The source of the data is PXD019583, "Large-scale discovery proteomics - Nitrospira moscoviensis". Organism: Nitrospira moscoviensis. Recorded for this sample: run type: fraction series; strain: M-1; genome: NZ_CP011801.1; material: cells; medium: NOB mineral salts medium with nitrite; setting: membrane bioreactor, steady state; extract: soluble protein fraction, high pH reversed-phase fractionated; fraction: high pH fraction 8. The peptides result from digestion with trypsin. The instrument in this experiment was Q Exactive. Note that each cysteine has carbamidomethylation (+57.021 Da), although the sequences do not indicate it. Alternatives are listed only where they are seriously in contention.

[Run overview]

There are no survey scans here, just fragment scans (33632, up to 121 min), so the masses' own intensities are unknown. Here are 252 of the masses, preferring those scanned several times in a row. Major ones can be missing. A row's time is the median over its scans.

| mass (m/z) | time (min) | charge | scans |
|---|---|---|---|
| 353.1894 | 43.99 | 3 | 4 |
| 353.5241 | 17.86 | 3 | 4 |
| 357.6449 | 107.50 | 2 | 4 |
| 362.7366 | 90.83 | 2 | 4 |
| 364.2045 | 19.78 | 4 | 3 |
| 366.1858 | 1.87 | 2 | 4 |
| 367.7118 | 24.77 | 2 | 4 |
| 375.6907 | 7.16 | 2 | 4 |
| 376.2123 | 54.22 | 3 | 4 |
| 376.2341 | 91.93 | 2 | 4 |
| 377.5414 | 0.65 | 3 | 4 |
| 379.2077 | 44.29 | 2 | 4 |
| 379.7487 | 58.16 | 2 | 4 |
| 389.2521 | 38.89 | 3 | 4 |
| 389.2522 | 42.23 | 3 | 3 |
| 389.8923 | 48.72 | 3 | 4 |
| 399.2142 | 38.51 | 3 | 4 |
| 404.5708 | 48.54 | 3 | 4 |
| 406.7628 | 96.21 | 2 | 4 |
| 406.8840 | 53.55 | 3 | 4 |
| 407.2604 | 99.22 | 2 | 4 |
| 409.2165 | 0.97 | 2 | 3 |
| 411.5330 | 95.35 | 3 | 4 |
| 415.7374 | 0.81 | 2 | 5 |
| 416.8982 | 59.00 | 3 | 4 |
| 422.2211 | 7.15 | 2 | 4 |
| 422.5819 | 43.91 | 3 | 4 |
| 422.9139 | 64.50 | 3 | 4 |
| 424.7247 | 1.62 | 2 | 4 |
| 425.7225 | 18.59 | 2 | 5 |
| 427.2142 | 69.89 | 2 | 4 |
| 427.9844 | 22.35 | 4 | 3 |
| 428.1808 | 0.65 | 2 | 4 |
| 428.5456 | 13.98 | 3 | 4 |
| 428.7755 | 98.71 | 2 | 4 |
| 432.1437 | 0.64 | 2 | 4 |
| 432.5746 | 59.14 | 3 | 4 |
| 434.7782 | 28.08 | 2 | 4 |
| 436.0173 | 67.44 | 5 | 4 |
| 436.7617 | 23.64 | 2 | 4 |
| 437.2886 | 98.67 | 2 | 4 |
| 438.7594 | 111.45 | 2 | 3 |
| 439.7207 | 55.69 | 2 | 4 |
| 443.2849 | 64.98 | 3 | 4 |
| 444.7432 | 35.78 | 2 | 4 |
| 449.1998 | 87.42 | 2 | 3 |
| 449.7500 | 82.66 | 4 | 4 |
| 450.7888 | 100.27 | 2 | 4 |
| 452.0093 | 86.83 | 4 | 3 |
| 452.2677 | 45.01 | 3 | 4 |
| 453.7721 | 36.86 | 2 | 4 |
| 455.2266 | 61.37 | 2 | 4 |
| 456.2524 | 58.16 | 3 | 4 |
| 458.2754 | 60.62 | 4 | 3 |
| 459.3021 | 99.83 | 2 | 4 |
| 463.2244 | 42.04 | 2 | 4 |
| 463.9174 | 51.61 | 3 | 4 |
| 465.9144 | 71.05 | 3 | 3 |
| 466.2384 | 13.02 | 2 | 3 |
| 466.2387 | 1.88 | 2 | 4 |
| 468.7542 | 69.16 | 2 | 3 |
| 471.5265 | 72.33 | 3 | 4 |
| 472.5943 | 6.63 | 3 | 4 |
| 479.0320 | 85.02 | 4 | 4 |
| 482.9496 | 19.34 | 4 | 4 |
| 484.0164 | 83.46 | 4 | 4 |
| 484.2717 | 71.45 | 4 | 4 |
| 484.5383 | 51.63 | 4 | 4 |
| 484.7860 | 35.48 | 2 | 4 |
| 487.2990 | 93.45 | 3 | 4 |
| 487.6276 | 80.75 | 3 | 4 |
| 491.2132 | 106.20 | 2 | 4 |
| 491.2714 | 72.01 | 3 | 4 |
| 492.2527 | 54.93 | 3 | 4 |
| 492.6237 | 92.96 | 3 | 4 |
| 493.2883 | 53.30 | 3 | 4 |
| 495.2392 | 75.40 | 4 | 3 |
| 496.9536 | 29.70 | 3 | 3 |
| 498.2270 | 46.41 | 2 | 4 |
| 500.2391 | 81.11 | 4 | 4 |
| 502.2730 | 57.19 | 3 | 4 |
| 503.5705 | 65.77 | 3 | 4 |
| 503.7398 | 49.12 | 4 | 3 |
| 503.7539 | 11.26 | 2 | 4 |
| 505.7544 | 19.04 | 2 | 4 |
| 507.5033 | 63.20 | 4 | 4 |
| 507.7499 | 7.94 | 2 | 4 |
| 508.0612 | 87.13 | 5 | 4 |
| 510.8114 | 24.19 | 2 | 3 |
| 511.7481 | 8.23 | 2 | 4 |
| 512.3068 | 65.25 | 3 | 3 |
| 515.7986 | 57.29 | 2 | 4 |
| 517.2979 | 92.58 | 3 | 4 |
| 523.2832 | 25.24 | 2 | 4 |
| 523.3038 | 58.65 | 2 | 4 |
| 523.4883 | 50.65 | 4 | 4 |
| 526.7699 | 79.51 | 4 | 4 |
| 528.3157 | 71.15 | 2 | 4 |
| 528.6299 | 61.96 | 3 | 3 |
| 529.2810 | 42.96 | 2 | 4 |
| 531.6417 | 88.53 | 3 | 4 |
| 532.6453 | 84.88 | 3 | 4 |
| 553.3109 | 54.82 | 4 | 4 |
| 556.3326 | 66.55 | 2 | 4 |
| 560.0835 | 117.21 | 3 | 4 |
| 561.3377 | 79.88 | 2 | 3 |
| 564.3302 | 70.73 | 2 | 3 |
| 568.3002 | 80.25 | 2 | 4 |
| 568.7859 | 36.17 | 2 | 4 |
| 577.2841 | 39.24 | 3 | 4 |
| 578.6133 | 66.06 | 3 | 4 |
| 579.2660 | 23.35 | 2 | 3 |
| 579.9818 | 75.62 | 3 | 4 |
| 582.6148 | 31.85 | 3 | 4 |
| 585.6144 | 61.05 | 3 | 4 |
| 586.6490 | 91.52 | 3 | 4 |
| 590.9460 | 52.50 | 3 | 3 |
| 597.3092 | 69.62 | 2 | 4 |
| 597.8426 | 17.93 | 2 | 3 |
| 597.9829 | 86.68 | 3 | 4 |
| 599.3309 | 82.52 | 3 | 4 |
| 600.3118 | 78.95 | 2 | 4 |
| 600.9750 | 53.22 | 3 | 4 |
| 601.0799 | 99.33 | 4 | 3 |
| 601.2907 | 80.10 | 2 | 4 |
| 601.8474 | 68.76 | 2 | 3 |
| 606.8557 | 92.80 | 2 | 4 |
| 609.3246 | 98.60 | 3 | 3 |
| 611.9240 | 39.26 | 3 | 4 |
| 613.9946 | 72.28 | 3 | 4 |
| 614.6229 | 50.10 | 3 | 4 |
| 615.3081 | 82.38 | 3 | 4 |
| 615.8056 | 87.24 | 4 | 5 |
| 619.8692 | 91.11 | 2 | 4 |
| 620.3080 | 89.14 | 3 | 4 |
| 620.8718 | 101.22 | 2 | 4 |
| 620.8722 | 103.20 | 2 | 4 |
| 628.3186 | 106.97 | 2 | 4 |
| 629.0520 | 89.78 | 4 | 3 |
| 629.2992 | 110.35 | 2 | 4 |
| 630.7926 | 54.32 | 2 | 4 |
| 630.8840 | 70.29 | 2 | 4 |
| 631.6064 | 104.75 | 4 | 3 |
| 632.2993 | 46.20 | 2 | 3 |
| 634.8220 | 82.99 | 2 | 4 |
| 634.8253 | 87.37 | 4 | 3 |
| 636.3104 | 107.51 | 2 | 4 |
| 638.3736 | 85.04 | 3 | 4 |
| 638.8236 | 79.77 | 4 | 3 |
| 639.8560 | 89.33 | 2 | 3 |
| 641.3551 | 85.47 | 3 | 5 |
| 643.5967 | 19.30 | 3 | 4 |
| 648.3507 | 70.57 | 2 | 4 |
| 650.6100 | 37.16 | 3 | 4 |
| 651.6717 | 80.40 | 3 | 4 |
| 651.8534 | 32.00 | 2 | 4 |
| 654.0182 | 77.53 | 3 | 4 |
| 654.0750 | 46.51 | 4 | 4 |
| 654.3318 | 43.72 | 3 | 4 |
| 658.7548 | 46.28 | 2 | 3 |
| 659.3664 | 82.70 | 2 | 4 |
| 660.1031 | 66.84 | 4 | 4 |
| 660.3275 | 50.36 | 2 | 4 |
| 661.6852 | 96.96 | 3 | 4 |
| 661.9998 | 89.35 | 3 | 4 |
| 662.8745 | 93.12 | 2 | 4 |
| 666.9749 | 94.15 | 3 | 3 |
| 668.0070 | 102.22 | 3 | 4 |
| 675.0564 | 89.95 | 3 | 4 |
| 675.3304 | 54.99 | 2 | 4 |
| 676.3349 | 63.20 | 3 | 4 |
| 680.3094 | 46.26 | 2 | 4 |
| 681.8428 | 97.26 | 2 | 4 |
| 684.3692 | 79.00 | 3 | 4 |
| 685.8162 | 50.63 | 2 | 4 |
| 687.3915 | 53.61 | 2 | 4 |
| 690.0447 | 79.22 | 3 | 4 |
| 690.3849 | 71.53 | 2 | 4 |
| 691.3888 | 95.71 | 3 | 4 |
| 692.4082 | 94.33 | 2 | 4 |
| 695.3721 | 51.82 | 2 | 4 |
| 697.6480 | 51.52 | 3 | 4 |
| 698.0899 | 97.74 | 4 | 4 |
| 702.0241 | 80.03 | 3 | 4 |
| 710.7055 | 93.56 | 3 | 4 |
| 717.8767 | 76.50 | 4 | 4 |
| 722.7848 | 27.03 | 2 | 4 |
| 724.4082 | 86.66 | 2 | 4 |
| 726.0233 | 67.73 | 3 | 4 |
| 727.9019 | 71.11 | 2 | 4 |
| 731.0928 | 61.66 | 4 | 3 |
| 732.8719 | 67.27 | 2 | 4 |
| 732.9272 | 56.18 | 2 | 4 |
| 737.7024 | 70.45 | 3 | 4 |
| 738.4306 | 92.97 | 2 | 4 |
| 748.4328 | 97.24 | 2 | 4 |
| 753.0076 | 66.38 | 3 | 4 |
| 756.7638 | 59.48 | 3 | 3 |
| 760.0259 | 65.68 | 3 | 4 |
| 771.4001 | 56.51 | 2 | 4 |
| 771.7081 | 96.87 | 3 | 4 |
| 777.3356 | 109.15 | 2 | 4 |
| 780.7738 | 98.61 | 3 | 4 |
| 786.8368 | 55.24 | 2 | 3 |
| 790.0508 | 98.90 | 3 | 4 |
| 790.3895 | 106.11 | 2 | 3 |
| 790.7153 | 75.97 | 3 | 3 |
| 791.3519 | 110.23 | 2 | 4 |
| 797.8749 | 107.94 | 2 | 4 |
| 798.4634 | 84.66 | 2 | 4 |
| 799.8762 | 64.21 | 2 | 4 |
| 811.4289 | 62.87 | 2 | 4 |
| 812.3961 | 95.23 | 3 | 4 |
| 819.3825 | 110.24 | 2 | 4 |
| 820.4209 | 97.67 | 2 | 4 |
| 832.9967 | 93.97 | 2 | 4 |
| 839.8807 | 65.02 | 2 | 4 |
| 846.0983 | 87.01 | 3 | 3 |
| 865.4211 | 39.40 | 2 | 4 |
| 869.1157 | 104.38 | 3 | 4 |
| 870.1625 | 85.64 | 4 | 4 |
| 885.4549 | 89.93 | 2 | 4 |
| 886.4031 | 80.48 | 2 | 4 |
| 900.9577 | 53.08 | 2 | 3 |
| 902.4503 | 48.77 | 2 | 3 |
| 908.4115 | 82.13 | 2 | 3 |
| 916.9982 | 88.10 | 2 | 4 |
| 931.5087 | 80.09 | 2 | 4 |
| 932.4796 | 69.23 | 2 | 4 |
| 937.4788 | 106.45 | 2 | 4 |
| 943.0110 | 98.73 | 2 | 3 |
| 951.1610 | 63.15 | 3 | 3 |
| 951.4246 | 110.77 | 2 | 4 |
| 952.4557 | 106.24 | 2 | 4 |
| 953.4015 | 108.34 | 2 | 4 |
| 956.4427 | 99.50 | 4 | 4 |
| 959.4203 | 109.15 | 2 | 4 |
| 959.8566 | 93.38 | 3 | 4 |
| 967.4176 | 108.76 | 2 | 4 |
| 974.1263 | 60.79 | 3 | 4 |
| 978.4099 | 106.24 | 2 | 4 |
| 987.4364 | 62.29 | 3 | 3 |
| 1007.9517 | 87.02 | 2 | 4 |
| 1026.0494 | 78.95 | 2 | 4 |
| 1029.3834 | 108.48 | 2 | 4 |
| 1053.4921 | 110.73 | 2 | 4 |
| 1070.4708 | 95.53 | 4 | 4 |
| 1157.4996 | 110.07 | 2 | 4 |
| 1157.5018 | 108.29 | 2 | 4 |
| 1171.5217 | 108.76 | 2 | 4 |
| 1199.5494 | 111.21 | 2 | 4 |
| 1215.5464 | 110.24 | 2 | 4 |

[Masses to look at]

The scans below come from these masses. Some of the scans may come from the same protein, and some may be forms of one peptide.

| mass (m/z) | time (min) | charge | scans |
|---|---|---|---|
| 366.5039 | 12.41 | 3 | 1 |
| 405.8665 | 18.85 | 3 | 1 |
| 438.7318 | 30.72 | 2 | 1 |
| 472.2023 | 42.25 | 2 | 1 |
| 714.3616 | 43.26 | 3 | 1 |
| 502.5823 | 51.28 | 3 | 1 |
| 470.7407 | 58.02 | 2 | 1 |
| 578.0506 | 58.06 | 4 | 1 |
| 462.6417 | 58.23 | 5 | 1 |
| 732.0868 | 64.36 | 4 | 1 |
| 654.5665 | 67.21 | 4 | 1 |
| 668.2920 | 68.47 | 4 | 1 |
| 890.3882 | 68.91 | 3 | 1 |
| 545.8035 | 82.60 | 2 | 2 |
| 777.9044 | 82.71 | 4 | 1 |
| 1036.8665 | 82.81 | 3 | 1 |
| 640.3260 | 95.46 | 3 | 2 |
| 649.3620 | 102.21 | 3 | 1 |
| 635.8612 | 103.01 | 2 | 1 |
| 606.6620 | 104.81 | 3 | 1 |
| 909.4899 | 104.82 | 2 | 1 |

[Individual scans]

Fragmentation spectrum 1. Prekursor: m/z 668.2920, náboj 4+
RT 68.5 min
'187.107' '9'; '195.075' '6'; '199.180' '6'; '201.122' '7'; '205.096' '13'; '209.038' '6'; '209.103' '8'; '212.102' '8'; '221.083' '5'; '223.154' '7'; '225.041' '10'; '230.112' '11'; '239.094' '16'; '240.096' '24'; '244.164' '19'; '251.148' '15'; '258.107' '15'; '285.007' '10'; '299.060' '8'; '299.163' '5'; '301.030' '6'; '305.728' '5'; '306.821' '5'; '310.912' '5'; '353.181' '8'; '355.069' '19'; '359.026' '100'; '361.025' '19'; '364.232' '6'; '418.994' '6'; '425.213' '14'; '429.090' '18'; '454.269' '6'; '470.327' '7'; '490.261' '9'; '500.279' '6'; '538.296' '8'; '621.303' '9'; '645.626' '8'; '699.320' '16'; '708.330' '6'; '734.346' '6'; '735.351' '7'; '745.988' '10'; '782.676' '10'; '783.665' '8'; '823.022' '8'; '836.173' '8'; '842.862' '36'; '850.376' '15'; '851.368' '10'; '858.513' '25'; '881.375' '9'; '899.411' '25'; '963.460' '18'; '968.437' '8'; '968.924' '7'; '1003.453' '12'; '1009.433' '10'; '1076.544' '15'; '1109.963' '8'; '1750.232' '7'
Fragment annotation:
205.096  b(2)
490.261  y(4)
621.303  y(5)
645.626  y(15)^3+
745.988  y(18)^3+
842.862  y(13)^2+
881.375  y(7)
899.411  y(14)^2+
1003.453  y(16)^2+
1009.433  y(8)
1109.963  y(18)-17^2+
Possible sequences:
- GFTQDDAHLFCRPDQMEMEVSR at M+1	90%

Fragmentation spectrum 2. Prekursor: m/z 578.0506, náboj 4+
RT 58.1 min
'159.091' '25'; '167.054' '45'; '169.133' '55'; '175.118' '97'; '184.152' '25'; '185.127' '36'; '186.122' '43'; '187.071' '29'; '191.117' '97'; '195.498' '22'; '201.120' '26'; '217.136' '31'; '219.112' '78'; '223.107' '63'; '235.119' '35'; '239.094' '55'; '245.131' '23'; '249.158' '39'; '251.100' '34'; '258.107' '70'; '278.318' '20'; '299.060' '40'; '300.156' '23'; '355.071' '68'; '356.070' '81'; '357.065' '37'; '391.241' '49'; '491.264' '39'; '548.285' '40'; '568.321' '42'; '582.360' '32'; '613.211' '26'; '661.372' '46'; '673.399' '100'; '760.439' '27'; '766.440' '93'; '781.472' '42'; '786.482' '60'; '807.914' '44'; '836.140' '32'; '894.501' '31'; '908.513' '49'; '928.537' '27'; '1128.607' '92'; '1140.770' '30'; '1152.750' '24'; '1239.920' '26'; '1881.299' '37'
Fragment annotation:
175.118  y(1)
191.117  a(2)
219.112  b(2)
300.156  internal IGE
766.440  y(6)
807.914  y(14)^2+
894.501  y(7)
1128.607  y(9)
Possible sequences:
- FALSYIGEDGKPHQPIMIHR	90%

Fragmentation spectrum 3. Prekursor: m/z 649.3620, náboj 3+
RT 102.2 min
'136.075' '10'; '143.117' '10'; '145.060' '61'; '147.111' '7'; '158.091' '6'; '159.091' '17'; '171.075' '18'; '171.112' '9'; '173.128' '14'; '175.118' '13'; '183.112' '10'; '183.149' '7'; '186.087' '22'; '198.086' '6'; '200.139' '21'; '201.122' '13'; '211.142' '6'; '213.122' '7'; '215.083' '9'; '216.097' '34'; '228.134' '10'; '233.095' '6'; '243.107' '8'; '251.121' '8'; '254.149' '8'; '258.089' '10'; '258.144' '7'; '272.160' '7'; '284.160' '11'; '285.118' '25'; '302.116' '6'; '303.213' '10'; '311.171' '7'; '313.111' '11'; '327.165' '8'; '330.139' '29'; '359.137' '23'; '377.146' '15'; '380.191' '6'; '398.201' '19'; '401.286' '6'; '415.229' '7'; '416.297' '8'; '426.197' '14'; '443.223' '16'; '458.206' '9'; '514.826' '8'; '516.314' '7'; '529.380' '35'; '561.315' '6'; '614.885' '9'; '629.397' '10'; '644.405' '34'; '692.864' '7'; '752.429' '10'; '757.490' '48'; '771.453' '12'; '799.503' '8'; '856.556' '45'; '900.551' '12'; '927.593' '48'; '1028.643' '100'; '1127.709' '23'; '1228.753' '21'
Fragment annotation:
143.117  internal LG-28
145.060  b(2)
147.111  y(1)
158.091  internal AN-28
171.112  internal LG
173.128  internal TV-28
183.112  internal TV-18
186.087  internal AN
198.086  b(3)-18
200.139  y(3)-17^2+
201.122  internal TV
215.083  internal MT-18
216.097  b(3)
228.134  internal NL
233.095  internal MT
243.107  internal GAN
254.149  internal VTA-18
258.144  internal LGS
272.160  internal VTA
303.213  y(2)
313.111  b(4)-17
330.139  b(4)
377.146  internal GSMT
415.229  a(5)
416.297  y(3)
426.197  b(5)-17
443.223  b(5)
514.826  y(9)^2+
529.380  y(4)
614.885  y(11)^2+
644.405  y(5)
752.429  y(14)^2+
757.490  y(6)
856.556  y(7)
927.593  y(8)
1028.643  y(9)
1127.709  y(10)
1228.753  y(11)
Possible sequences:
- SGANLGSMTVTAVLDLLRK	99%

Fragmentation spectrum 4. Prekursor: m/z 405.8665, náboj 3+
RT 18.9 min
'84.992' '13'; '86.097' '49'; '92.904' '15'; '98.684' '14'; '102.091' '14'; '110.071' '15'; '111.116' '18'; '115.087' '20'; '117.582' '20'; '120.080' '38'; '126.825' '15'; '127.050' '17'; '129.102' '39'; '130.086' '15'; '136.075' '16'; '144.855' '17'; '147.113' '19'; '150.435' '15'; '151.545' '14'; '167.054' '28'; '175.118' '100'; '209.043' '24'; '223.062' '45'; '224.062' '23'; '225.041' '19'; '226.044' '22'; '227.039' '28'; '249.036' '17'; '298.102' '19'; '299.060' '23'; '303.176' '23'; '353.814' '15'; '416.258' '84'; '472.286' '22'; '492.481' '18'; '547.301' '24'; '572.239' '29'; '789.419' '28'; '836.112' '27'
Fragment annotation:
86.097  Imm-L/I
175.118  y(1)
303.176  y(2)
416.258  y(3)
547.301  y(4)
572.239  b(5)
Possible sequences:
- GDERNPMLQR	99%

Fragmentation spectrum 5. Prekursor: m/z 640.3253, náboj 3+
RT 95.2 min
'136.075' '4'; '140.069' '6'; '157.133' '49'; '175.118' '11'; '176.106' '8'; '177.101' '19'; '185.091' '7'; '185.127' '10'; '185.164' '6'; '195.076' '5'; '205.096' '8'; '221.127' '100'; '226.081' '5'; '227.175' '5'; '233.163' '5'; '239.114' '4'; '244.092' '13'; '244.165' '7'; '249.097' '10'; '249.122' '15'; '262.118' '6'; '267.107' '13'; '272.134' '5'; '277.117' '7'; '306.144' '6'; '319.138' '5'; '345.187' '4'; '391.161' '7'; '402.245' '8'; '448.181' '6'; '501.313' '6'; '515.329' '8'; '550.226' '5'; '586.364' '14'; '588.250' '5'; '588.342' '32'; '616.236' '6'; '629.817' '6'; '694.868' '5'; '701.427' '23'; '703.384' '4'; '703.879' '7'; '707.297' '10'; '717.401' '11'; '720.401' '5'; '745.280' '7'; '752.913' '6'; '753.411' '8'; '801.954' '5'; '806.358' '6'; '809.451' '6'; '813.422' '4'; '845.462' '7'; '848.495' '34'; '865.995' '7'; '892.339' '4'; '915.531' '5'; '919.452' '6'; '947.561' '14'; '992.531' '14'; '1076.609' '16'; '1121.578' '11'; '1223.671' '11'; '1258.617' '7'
Fragment annotation:
221.127  a(2)
244.165  y(2)
249.122  b(2)
306.144  b(3)
319.138  internal GFN
345.187  internal STR
391.161  internal FNE
448.181  internal GFNE
501.313  y(4)
550.226  b(5)-17
588.342  y(5)
701.427  y(6)
848.495  y(7)
947.561  y(8)
1076.609  y(9)
1223.671  y(10)
Possible sequences:
- TFGFNEFEVFLSTRPK	99%
Likely also present: AISDFEHEFQMALINR (3+), giving y(1) 175.118, b(2) 185.127, y(3) 402.245, y(4) 515.329, y(5) 586.364, y(6) 717.401, y(7) 845.462, y(8) 992.531, y(9) 1121.578

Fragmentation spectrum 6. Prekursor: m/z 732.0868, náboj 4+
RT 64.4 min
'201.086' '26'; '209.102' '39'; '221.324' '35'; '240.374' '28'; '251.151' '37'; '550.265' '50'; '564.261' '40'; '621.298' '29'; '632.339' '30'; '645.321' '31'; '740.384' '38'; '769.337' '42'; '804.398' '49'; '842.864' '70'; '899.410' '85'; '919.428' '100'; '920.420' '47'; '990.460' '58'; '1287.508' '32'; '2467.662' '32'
Fragment annotation:
209.102  internal AH
251.151  internal HL
564.261  b(10)^2+
621.298  y(5)
769.337  y(12)^2+
804.398  b(7)
842.864  y(13)^2+
899.410  y(14)^2+
919.428  b(8)
990.460  b(9)
Possible sequences:
- VRGFTQDDAHLFCRPDQMEMEVSR at M+1	90%

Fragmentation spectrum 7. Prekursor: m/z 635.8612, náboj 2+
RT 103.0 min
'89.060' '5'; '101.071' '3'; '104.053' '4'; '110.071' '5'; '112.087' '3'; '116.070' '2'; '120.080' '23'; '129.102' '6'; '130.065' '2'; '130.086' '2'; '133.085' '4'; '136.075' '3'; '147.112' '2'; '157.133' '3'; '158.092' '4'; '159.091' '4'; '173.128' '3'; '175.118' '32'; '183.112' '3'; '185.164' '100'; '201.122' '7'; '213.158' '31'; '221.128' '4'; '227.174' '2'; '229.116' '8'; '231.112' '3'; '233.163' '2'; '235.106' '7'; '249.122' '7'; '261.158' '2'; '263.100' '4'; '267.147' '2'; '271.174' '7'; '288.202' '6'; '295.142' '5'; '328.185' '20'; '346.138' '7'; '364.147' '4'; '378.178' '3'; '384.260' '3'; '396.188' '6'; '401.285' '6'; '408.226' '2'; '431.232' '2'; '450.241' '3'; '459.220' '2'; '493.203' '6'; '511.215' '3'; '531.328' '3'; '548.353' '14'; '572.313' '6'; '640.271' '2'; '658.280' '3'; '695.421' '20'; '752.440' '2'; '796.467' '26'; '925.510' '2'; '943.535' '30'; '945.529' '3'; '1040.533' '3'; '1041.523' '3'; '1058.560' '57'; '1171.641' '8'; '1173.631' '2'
Fragment annotation:
112.087  Imm-R-17
120.080  Imm-F
158.092  y(1)-17
175.118  y(1)
185.164  a(2)
201.122  internal LD-28
213.158  b(2)
221.128  internal FT-28
227.174  internal IL
229.116  internal LD
231.112  internal FT-18
233.163  internal FI-28
235.106  internal DF-28
249.122  internal FT
261.158  internal FI
263.100  internal DF
267.147  internal FF-28
271.174  y(2)-17
288.202  y(2)
295.142  internal FF
328.185  b(3)
346.138  internal DFT-18
364.147  internal DFT
378.178  internal FTF-18
384.260  y(3)-17
396.188  internal FTF
401.285  y(3)
408.226  internal FFI
511.215  internal DFTF
531.328  y(4)-17
548.353  y(4)
695.421  y(5)
796.467  y(6)
943.535  y(7)
1058.560  y(8)
1171.641  y(9)
Possible sequences:
- VLDFTFFILR	99%

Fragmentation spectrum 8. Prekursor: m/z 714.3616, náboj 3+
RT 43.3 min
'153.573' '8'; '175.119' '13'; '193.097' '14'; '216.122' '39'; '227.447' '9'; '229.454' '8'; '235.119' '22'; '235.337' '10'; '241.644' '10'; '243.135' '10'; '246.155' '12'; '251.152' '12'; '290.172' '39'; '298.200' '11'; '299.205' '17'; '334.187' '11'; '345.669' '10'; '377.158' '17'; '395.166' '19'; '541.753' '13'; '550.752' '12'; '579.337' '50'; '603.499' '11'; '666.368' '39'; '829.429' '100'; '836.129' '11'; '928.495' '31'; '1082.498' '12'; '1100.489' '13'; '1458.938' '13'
Fragment annotation:
175.119  y(1)
235.119  internal PH
241.644  y(4)^2+
243.135  internal EL
246.155  y(2)
251.152  internal HI
290.172  y(5)^2+
334.187  internal PHV
377.158  b(3)-18
395.166  b(3)
541.753  b(9)-18^2+
550.752  b(9)^2+
579.337  y(5)
666.368  y(6)
829.429  y(7)
928.495  y(8)
1082.498  b(9)-18
1100.489  b(9)
Possible sequences:
- EQHIKDGYELVYSPHVAR	99%

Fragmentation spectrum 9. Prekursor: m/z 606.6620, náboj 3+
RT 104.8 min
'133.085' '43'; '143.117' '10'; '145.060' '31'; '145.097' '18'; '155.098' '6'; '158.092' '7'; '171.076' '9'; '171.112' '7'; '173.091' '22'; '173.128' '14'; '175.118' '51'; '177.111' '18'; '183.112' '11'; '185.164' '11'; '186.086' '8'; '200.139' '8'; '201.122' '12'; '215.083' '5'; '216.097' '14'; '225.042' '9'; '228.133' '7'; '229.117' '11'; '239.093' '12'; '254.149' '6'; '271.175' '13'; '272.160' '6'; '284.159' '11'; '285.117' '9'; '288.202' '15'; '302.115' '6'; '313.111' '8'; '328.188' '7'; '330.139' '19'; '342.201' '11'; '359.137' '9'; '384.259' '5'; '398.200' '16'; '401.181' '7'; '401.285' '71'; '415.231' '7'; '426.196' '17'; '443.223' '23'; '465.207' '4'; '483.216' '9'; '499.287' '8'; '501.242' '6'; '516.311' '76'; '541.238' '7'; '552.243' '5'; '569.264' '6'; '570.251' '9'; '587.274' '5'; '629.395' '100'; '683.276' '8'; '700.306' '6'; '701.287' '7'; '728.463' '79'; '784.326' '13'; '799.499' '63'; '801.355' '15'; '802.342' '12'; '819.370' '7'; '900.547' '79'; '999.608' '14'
Compared with scan 3, this peptide measures about 128.10 Da lighter. Recurring here: that scan's b(2), b(3), b(4) and b(5). Shifted by that mass: that scan's y(2) to 175.118 (y(1) here), y(3) to 288.202 (y(2) here), y(4) to 401.285 (y(3) here), y(5) to 516.311 (y(4) here), y(6) to 629.395 (y(5) here).
Fragment annotation:
143.117  internal LG-28
145.060  b(2)
145.097  internal TA-28
158.092  y(1)-17
171.112  internal LG
173.091  internal TA
173.128  internal TV-28
175.118  y(1)
183.112  internal TV-18
186.086  internal AN
200.139  internal NL-28
201.122  internal TV
216.097  b(3)
228.133  internal NL
229.117  internal LD
254.149  internal VTA-18
271.175  y(2)-17
272.160  internal VTA
288.202  y(2)
313.111  b(4)-17
330.139  b(4)
342.201  internal LDL
384.259  y(3)-17
401.285  y(3)
426.196  b(5)-17
443.223  b(5)
483.216  b(6)-17
499.287  y(4)-17
516.311  y(4)
569.264  b(7)-18
570.251  b(7)-17
587.274  b(7)
629.395  y(5)
700.306  b(8)-18
701.287  b(8)-17
728.463  y(6)
799.499  y(7)
801.355  b(9)-18
802.342  b(9)-17
819.370  b(9)
900.547  y(8)
999.608  y(9)
Possible sequences:
- SGANLGSMTVTAVLDLLR	99%

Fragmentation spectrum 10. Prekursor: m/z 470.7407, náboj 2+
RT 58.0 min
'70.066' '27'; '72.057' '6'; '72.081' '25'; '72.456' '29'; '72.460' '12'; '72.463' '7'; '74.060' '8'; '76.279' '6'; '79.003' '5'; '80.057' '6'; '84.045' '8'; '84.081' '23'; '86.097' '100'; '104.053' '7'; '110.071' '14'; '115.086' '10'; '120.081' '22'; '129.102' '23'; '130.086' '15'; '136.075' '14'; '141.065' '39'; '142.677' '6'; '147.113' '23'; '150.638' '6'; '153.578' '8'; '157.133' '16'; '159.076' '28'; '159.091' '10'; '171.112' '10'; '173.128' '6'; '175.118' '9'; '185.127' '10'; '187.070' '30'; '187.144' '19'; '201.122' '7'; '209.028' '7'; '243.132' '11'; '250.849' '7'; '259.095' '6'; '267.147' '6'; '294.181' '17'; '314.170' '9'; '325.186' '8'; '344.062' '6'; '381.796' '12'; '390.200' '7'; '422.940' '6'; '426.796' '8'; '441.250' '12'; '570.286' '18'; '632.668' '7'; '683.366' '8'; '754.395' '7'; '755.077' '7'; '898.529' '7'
Fragment annotation:
84.045  Imm-E-18
84.081  Imm-K-17
86.097  Imm-L/I
120.081  Imm-F
129.102  y(1)-18
130.086  y(1)-17
147.113  y(1)
159.076  a(2)
187.070  b(2)
294.181  y(2)
314.170  internal AIE
390.200  internal IEF
441.250  y(3)
570.286  y(4)
683.366  y(5)
Possible sequences:
- ADAIEFFK	99%

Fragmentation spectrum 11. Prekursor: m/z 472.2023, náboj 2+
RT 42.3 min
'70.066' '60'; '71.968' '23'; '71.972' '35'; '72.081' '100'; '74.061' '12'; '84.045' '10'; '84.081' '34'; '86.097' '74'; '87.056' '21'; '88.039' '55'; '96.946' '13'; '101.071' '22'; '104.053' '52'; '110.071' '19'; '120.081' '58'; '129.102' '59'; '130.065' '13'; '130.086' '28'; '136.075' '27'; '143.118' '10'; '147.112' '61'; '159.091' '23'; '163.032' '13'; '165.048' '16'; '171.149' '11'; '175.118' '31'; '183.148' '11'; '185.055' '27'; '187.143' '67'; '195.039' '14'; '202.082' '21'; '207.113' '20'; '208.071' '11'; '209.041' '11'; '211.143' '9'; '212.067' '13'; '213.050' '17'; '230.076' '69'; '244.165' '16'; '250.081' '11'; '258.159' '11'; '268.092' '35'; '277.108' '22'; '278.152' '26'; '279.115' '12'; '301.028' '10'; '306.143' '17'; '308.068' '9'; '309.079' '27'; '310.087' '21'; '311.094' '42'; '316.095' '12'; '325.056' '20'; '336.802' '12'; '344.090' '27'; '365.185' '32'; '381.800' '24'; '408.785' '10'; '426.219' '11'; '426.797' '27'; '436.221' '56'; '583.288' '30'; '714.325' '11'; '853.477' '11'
Fragment annotation:
84.081  Imm-K-17
87.056  Imm-N
88.039  a(1)
104.053  Imm-M
120.081  Imm-F
129.102  y(1)-18
130.086  y(1)-17
147.112  y(1)
202.082  a(2)
212.067  b(2)-18
213.050  b(2)-17
230.076  b(2)
278.152  y(2)
306.143  internal FAS
344.090  b(3)-17
365.185  y(3)
436.221  y(4)
583.288  y(5)
714.325  y(6)
Possible sequences:
- DNMFASMK	99%

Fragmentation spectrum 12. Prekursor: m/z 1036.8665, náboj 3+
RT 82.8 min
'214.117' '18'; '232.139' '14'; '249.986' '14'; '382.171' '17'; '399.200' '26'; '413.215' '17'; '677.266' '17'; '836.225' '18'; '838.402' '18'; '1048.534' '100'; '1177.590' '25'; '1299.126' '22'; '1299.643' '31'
Fragment annotation:
214.117  b(2)
232.139  y(2)
382.171  b(4)-17
399.200  b(4)
413.215  internal NGQI
838.402  y(8)
1048.534  y(10)
1177.590  y(11)
Possible sequences:
- VNGQIVDLSKPLHEDATLEPITFASAEGR at M+1	60%
- something else	40%

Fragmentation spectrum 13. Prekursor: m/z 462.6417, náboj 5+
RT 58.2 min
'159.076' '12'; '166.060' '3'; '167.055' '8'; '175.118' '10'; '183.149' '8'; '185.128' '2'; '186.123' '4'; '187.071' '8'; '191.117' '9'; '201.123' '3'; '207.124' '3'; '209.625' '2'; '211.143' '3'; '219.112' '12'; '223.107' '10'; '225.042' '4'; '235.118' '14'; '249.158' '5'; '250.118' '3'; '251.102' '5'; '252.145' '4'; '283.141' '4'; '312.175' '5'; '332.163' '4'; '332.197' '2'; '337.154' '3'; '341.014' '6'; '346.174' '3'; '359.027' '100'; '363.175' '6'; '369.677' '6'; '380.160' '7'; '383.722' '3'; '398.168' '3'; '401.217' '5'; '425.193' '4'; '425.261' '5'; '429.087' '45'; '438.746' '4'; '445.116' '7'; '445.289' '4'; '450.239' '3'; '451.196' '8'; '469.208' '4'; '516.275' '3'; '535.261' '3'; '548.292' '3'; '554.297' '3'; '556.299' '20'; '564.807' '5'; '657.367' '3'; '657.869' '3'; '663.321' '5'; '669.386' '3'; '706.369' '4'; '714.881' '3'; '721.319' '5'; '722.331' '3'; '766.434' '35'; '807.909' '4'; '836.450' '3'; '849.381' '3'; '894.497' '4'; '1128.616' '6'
Same neutral mass as scan 2, at another charge and at about the same time. Shared peaks include scan 2's b(2), y(1), y(6), y(7), y(9) and y(14)^2+.
Fragment annotation:
175.118  y(1)
191.117  a(2)
219.112  b(2)
312.175  y(2)
332.197  b(3)
363.175  internal PHQ
383.722  y(6)^2+
401.217  b(4)-18
425.261  y(3)
516.275  y(8)^2+
556.299  y(4)
564.807  y(9)^2+
657.367  y(11)^2+
657.869  y(11)^2+ M+1
669.386  y(5)
706.369  y(12)-17^2+
714.881  y(12)^2+
766.434  y(6)
807.909  y(14)^2+
894.497  y(7)
1128.616  y(9)
Possible sequences:
- FALSYIGEDGKPHQPIMIHR	99%

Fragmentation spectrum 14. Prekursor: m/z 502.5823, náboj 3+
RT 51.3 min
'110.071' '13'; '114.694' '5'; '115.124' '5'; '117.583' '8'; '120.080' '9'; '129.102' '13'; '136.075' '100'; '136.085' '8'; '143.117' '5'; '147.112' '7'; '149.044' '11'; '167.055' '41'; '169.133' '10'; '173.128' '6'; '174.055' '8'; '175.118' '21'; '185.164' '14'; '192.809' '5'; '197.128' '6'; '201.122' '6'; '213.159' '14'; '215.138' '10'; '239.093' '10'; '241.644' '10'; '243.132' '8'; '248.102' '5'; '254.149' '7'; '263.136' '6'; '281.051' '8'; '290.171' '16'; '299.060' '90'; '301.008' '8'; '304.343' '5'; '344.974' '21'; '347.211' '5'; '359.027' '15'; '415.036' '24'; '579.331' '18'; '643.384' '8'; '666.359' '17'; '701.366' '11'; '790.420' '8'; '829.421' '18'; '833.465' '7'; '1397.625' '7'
Relative to scan 8, this peptide measures about 635.34 Da lighter. Shared peaks include that scan's y(1), y(4)^2+, y(5), y(5)^2+, y(6) and y(7).
Fragment annotation:
110.071  Imm-H
136.075  Imm-Y
175.118  y(1)
241.644  y(4)^2+
290.171  y(5)^2+
579.331  y(5)
666.359  y(6)
829.421  y(7)
Possible sequences:
- DGYELVYSPHVAR	90%

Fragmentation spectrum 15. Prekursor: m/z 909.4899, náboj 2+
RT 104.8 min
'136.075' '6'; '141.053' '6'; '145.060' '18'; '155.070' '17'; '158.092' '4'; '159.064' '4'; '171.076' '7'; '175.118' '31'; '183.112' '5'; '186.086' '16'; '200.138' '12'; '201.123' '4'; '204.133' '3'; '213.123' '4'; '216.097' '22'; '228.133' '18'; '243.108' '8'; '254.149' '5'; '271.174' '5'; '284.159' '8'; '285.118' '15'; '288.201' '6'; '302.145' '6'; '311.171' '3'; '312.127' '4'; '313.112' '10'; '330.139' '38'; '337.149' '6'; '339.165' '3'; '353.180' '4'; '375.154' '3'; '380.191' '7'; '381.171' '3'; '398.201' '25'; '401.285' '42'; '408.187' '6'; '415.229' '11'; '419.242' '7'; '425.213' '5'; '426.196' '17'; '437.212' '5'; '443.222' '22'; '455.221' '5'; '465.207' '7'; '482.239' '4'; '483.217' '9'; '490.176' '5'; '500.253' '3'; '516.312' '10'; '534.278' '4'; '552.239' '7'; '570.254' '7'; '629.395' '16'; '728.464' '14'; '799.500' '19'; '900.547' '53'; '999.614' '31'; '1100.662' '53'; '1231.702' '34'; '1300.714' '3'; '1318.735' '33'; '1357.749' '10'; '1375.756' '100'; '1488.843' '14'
Same neutral mass as scan 9, at another charge and at about the same time. Shared peaks include that scan's y(2), y(3), y(4), y(5), y(6), y(7), y(8) and y(9).
Fragment annotation:
145.060  b(2)
158.092  y(1)-17
175.118  y(1)
183.112  internal TV-18
186.086  internal AN
200.138  internal NL-28
201.123  internal TV
216.097  b(3)
228.133  internal NL
243.108  internal GAN
271.174  y(2)-17
288.201  y(2)
302.145  a(4)
312.127  b(4)-18
313.112  b(4)-17
330.139  b(4)
401.285  y(3)
415.229  a(5)
425.213  b(5)-18
426.196  b(5)-17
443.222  b(5)
483.217  b(6)-17
516.312  y(4)
570.254  b(7)-17
629.395  y(5)
728.464  y(6)
799.500  y(7)
900.547  y(8)
999.614  y(9)
1100.662  y(10)
1231.702  y(11)
1300.714  y(12)-18
1318.735  y(12)
1357.749  y(13)-18
1375.756  y(13)
1488.843  y(14)
Possible sequences:
- SGANLGSMTVTAVLDLLR	99%

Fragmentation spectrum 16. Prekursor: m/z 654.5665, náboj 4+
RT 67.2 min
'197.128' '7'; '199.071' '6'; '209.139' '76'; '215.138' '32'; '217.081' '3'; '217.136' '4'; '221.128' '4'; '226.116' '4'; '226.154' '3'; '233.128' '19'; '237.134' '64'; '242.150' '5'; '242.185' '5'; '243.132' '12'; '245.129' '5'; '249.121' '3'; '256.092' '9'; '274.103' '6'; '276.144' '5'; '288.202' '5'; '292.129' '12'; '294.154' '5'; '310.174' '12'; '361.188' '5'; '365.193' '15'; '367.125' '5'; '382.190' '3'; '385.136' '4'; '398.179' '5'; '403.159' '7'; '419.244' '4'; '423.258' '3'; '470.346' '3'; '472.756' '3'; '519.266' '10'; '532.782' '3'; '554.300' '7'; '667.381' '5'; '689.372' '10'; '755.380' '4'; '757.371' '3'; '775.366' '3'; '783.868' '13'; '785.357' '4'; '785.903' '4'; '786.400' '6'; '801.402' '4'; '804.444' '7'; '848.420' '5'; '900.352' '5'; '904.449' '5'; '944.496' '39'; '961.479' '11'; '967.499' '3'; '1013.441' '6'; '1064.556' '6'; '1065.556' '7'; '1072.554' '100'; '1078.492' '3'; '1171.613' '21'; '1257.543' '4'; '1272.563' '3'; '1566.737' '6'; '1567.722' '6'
Fragment annotation:
215.138  a(2)
243.132  b(2)
310.174  y(2)
423.258  y(3)
532.782  y(8)^2+
554.300  y(4)
667.381  y(5)
775.366  y(12)-17^2+
783.868  y(12)^2+
804.444  y(6)
904.449  y(14)^2+
967.499  y(7)
1064.556  y(8)
1065.556  y(8) M+1
1566.737  y(12)
Possible sequences:
- IEGSEYQLKPMNCPYHIMIYK at M+1	99%

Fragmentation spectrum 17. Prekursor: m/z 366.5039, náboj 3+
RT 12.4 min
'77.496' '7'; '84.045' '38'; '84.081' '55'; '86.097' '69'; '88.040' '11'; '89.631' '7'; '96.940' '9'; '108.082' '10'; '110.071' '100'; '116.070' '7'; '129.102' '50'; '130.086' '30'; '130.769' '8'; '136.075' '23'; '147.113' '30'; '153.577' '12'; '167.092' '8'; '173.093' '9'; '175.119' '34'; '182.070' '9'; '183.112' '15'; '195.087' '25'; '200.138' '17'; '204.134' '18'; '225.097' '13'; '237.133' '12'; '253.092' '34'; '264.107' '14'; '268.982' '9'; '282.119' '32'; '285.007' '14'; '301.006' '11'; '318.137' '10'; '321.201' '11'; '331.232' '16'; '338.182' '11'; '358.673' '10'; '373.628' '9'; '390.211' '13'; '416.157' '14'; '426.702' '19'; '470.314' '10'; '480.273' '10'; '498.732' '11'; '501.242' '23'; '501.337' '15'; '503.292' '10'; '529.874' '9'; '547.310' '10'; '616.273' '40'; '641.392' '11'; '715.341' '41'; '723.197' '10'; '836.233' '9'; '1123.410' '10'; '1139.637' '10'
Fragment annotation:
88.040  Imm-D
110.071  Imm-H
136.075  Imm-Y
175.119  y(1)
264.107  internal SGH-18
282.119  internal SGH
338.182  y(2)
426.702  y(6)^2+
498.732  y(8)^2+
501.242  y(3)
616.273  y(4)
715.341  y(5)
Possible sequences:
- TSGHVDYYR	99%

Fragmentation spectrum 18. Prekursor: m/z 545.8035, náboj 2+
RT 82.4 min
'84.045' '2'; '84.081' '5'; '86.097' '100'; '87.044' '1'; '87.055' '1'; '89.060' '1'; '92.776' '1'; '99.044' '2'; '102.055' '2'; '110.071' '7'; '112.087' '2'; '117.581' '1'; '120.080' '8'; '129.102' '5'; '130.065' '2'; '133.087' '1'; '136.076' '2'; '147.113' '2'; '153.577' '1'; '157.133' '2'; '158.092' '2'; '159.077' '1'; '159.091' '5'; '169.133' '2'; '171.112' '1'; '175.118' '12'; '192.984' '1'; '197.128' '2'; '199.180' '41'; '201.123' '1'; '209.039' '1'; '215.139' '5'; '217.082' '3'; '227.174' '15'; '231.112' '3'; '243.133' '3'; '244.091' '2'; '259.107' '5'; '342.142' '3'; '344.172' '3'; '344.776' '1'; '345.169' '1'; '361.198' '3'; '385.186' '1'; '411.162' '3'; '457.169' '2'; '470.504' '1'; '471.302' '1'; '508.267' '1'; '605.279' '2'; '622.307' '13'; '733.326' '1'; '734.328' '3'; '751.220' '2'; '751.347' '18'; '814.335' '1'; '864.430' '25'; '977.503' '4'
Fragment annotation:
84.045  Imm-E-18
86.097  Imm-L/I
87.055  Imm-N
102.055  Imm-E
112.087  Imm-R-17
120.080  Imm-F
158.092  y(1)-17
159.091  Imm-W
175.118  y(1)
199.180  a(2)
215.139  internal IE-28
227.174  b(2)
243.133  internal IE
244.091  internal EN
344.172  y(2)-17
361.198  y(2)
508.267  y(3)
605.279  y(4)-17
622.307  y(4)
734.328  y(5)-17
751.347  y(5)
864.430  y(6)
977.503  y(7)
Possible sequences:
- LLIENFWR	99%

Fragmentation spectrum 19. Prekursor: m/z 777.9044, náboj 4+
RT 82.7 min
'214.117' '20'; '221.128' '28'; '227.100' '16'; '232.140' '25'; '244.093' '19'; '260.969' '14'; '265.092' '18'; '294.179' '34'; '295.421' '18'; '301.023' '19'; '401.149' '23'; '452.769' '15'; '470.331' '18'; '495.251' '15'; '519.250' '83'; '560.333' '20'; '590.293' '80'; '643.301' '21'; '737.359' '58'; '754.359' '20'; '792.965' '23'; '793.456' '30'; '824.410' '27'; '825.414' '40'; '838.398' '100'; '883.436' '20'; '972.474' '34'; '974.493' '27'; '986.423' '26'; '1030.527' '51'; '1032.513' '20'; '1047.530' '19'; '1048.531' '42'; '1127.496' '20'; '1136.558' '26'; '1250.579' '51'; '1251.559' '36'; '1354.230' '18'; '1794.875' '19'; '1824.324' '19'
Fragment annotation:
214.117  b(2)
232.140  y(2)
495.251  b(5)-17
519.250  y(5)
590.293  y(6)
737.359  y(7)
838.398  y(8)
1030.527  b(19)^2+
1048.531  y(10)
Possible sequences:
- VNGQIVDLSKPLHEDATLEPITFASAEGR at M+1	90%

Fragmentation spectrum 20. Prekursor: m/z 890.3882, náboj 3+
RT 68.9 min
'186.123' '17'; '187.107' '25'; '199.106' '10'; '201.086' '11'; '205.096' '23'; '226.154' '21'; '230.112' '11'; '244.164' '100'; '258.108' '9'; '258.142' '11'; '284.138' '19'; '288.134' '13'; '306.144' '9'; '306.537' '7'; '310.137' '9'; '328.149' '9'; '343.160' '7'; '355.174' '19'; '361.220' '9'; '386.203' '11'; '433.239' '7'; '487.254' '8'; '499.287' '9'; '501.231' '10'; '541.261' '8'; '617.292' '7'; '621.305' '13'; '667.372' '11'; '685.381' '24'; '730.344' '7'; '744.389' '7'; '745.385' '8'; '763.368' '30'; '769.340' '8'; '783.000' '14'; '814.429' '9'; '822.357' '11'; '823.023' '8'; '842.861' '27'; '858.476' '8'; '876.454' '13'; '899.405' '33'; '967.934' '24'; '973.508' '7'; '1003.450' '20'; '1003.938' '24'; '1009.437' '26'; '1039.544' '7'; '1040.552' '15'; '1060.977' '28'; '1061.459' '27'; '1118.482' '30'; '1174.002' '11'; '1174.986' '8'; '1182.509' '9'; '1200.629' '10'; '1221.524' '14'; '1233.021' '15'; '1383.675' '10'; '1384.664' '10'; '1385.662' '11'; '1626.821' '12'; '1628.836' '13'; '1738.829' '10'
Fragment annotation:
205.096  b(2)
288.134  b(3)-18
306.144  b(3)
361.220  y(3)
621.305  y(5)
769.340  y(12)^2+
822.357  b(14)-17^2+
842.861  y(13)^2+
899.405  y(14)^2+
967.934  y(15)^2+
1003.450  y(16)^2+
1009.437  y(8)
1060.977  y(17)^2+
1118.482  y(18)^2+
1174.002  y(19)-17^2+
1182.509  y(19)^2+
1221.524  y(10)
1233.021  y(20)^2+
Possible sequences:
- GFTQDDAHLFCRPDQMEMEVSR	99%

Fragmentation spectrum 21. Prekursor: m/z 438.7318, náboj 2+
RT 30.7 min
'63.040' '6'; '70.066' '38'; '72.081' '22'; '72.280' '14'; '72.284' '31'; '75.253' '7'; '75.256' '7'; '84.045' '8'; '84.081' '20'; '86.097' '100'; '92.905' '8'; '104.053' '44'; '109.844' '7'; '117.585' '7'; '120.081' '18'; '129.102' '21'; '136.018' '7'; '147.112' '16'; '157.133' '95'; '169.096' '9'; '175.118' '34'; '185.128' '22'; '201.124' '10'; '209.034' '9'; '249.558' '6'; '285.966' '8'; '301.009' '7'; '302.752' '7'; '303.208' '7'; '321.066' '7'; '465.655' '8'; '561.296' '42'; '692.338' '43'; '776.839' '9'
Fragment annotation:
84.045  Imm-E-18
86.097  Imm-L/I
104.053  Imm-M
157.133  a(2)
175.118  y(1)
185.128  b(2)
201.124  internal SI
561.296  y(5)
692.338  y(6)
Possible sequences:
- ALMGSIER	90%

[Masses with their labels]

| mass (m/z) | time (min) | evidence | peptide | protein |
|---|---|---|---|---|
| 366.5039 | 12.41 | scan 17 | TSGHVDYYR | thrS |
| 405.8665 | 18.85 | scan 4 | GDERNPMLQR | thrS |
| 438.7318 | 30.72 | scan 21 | ALMGSIER | thrS |
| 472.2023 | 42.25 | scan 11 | DNMFASMK | thrS |
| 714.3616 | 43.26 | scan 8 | EQHIKDGYELVYSPHVAR | thrS |
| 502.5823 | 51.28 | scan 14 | DGYELVYSPHVAR | thrS |
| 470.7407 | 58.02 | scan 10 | ADAIEFFK | thrS |
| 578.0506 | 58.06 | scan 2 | FALSYIGEDGKPHQPIMIHR | thrS |
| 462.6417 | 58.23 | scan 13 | FALSYIGEDGKPHQPIMIHR | thrS |
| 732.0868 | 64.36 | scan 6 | VRGFTQDDAHLFCRPDQMEMEVSR at M+1 | thrS |
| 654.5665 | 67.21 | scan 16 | IEGSEYQLKPMNCPYHIMIYK at M+1 | thrS |
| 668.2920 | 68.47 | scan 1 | GFTQDDAHLFCRPDQMEMEVSR at M+1 | thrS |
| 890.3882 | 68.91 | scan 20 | GFTQDDAHLFCRPDQMEMEVSR | thrS |
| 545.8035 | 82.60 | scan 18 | LLIENFWR | thrS |
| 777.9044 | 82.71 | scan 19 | VNGQIVDLSKPLHEDATLEPITFASAEGR at M+1 | thrS |
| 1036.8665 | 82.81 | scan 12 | VNGQIVDLSKPLHEDATLEPITFASAEGR at M+1 (uncertain) | thrS, if the peptide is right |
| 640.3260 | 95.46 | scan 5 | TFGFNEFEVFLSTRPK | thrS |
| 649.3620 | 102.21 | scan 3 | SGANLGSMTVTAVLDLLRK | thrS |
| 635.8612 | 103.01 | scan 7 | VLDFTFFILR | thrS |
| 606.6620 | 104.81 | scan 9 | SGANLGSMTVTAVLDLLR | thrS |
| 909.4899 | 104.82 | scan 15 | SGANLGSMTVTAVLDLLR | thrS |

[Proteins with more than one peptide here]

- Scans 1, 2, 3, 4, 5, 6, 7, 8, 9, 10, 11, 13, 14, 15, 16, 17, 18, 19, 20 and 21: 17 peptides of Threonine--tRNA ligase (thrS, A0A0K2G831). These scans cover residues 39-67, 141-148, 206-215, 274-299, 305-342, 376-425, 493-520 and 612-630 of its 643 residues. Scan 12 may belong here too.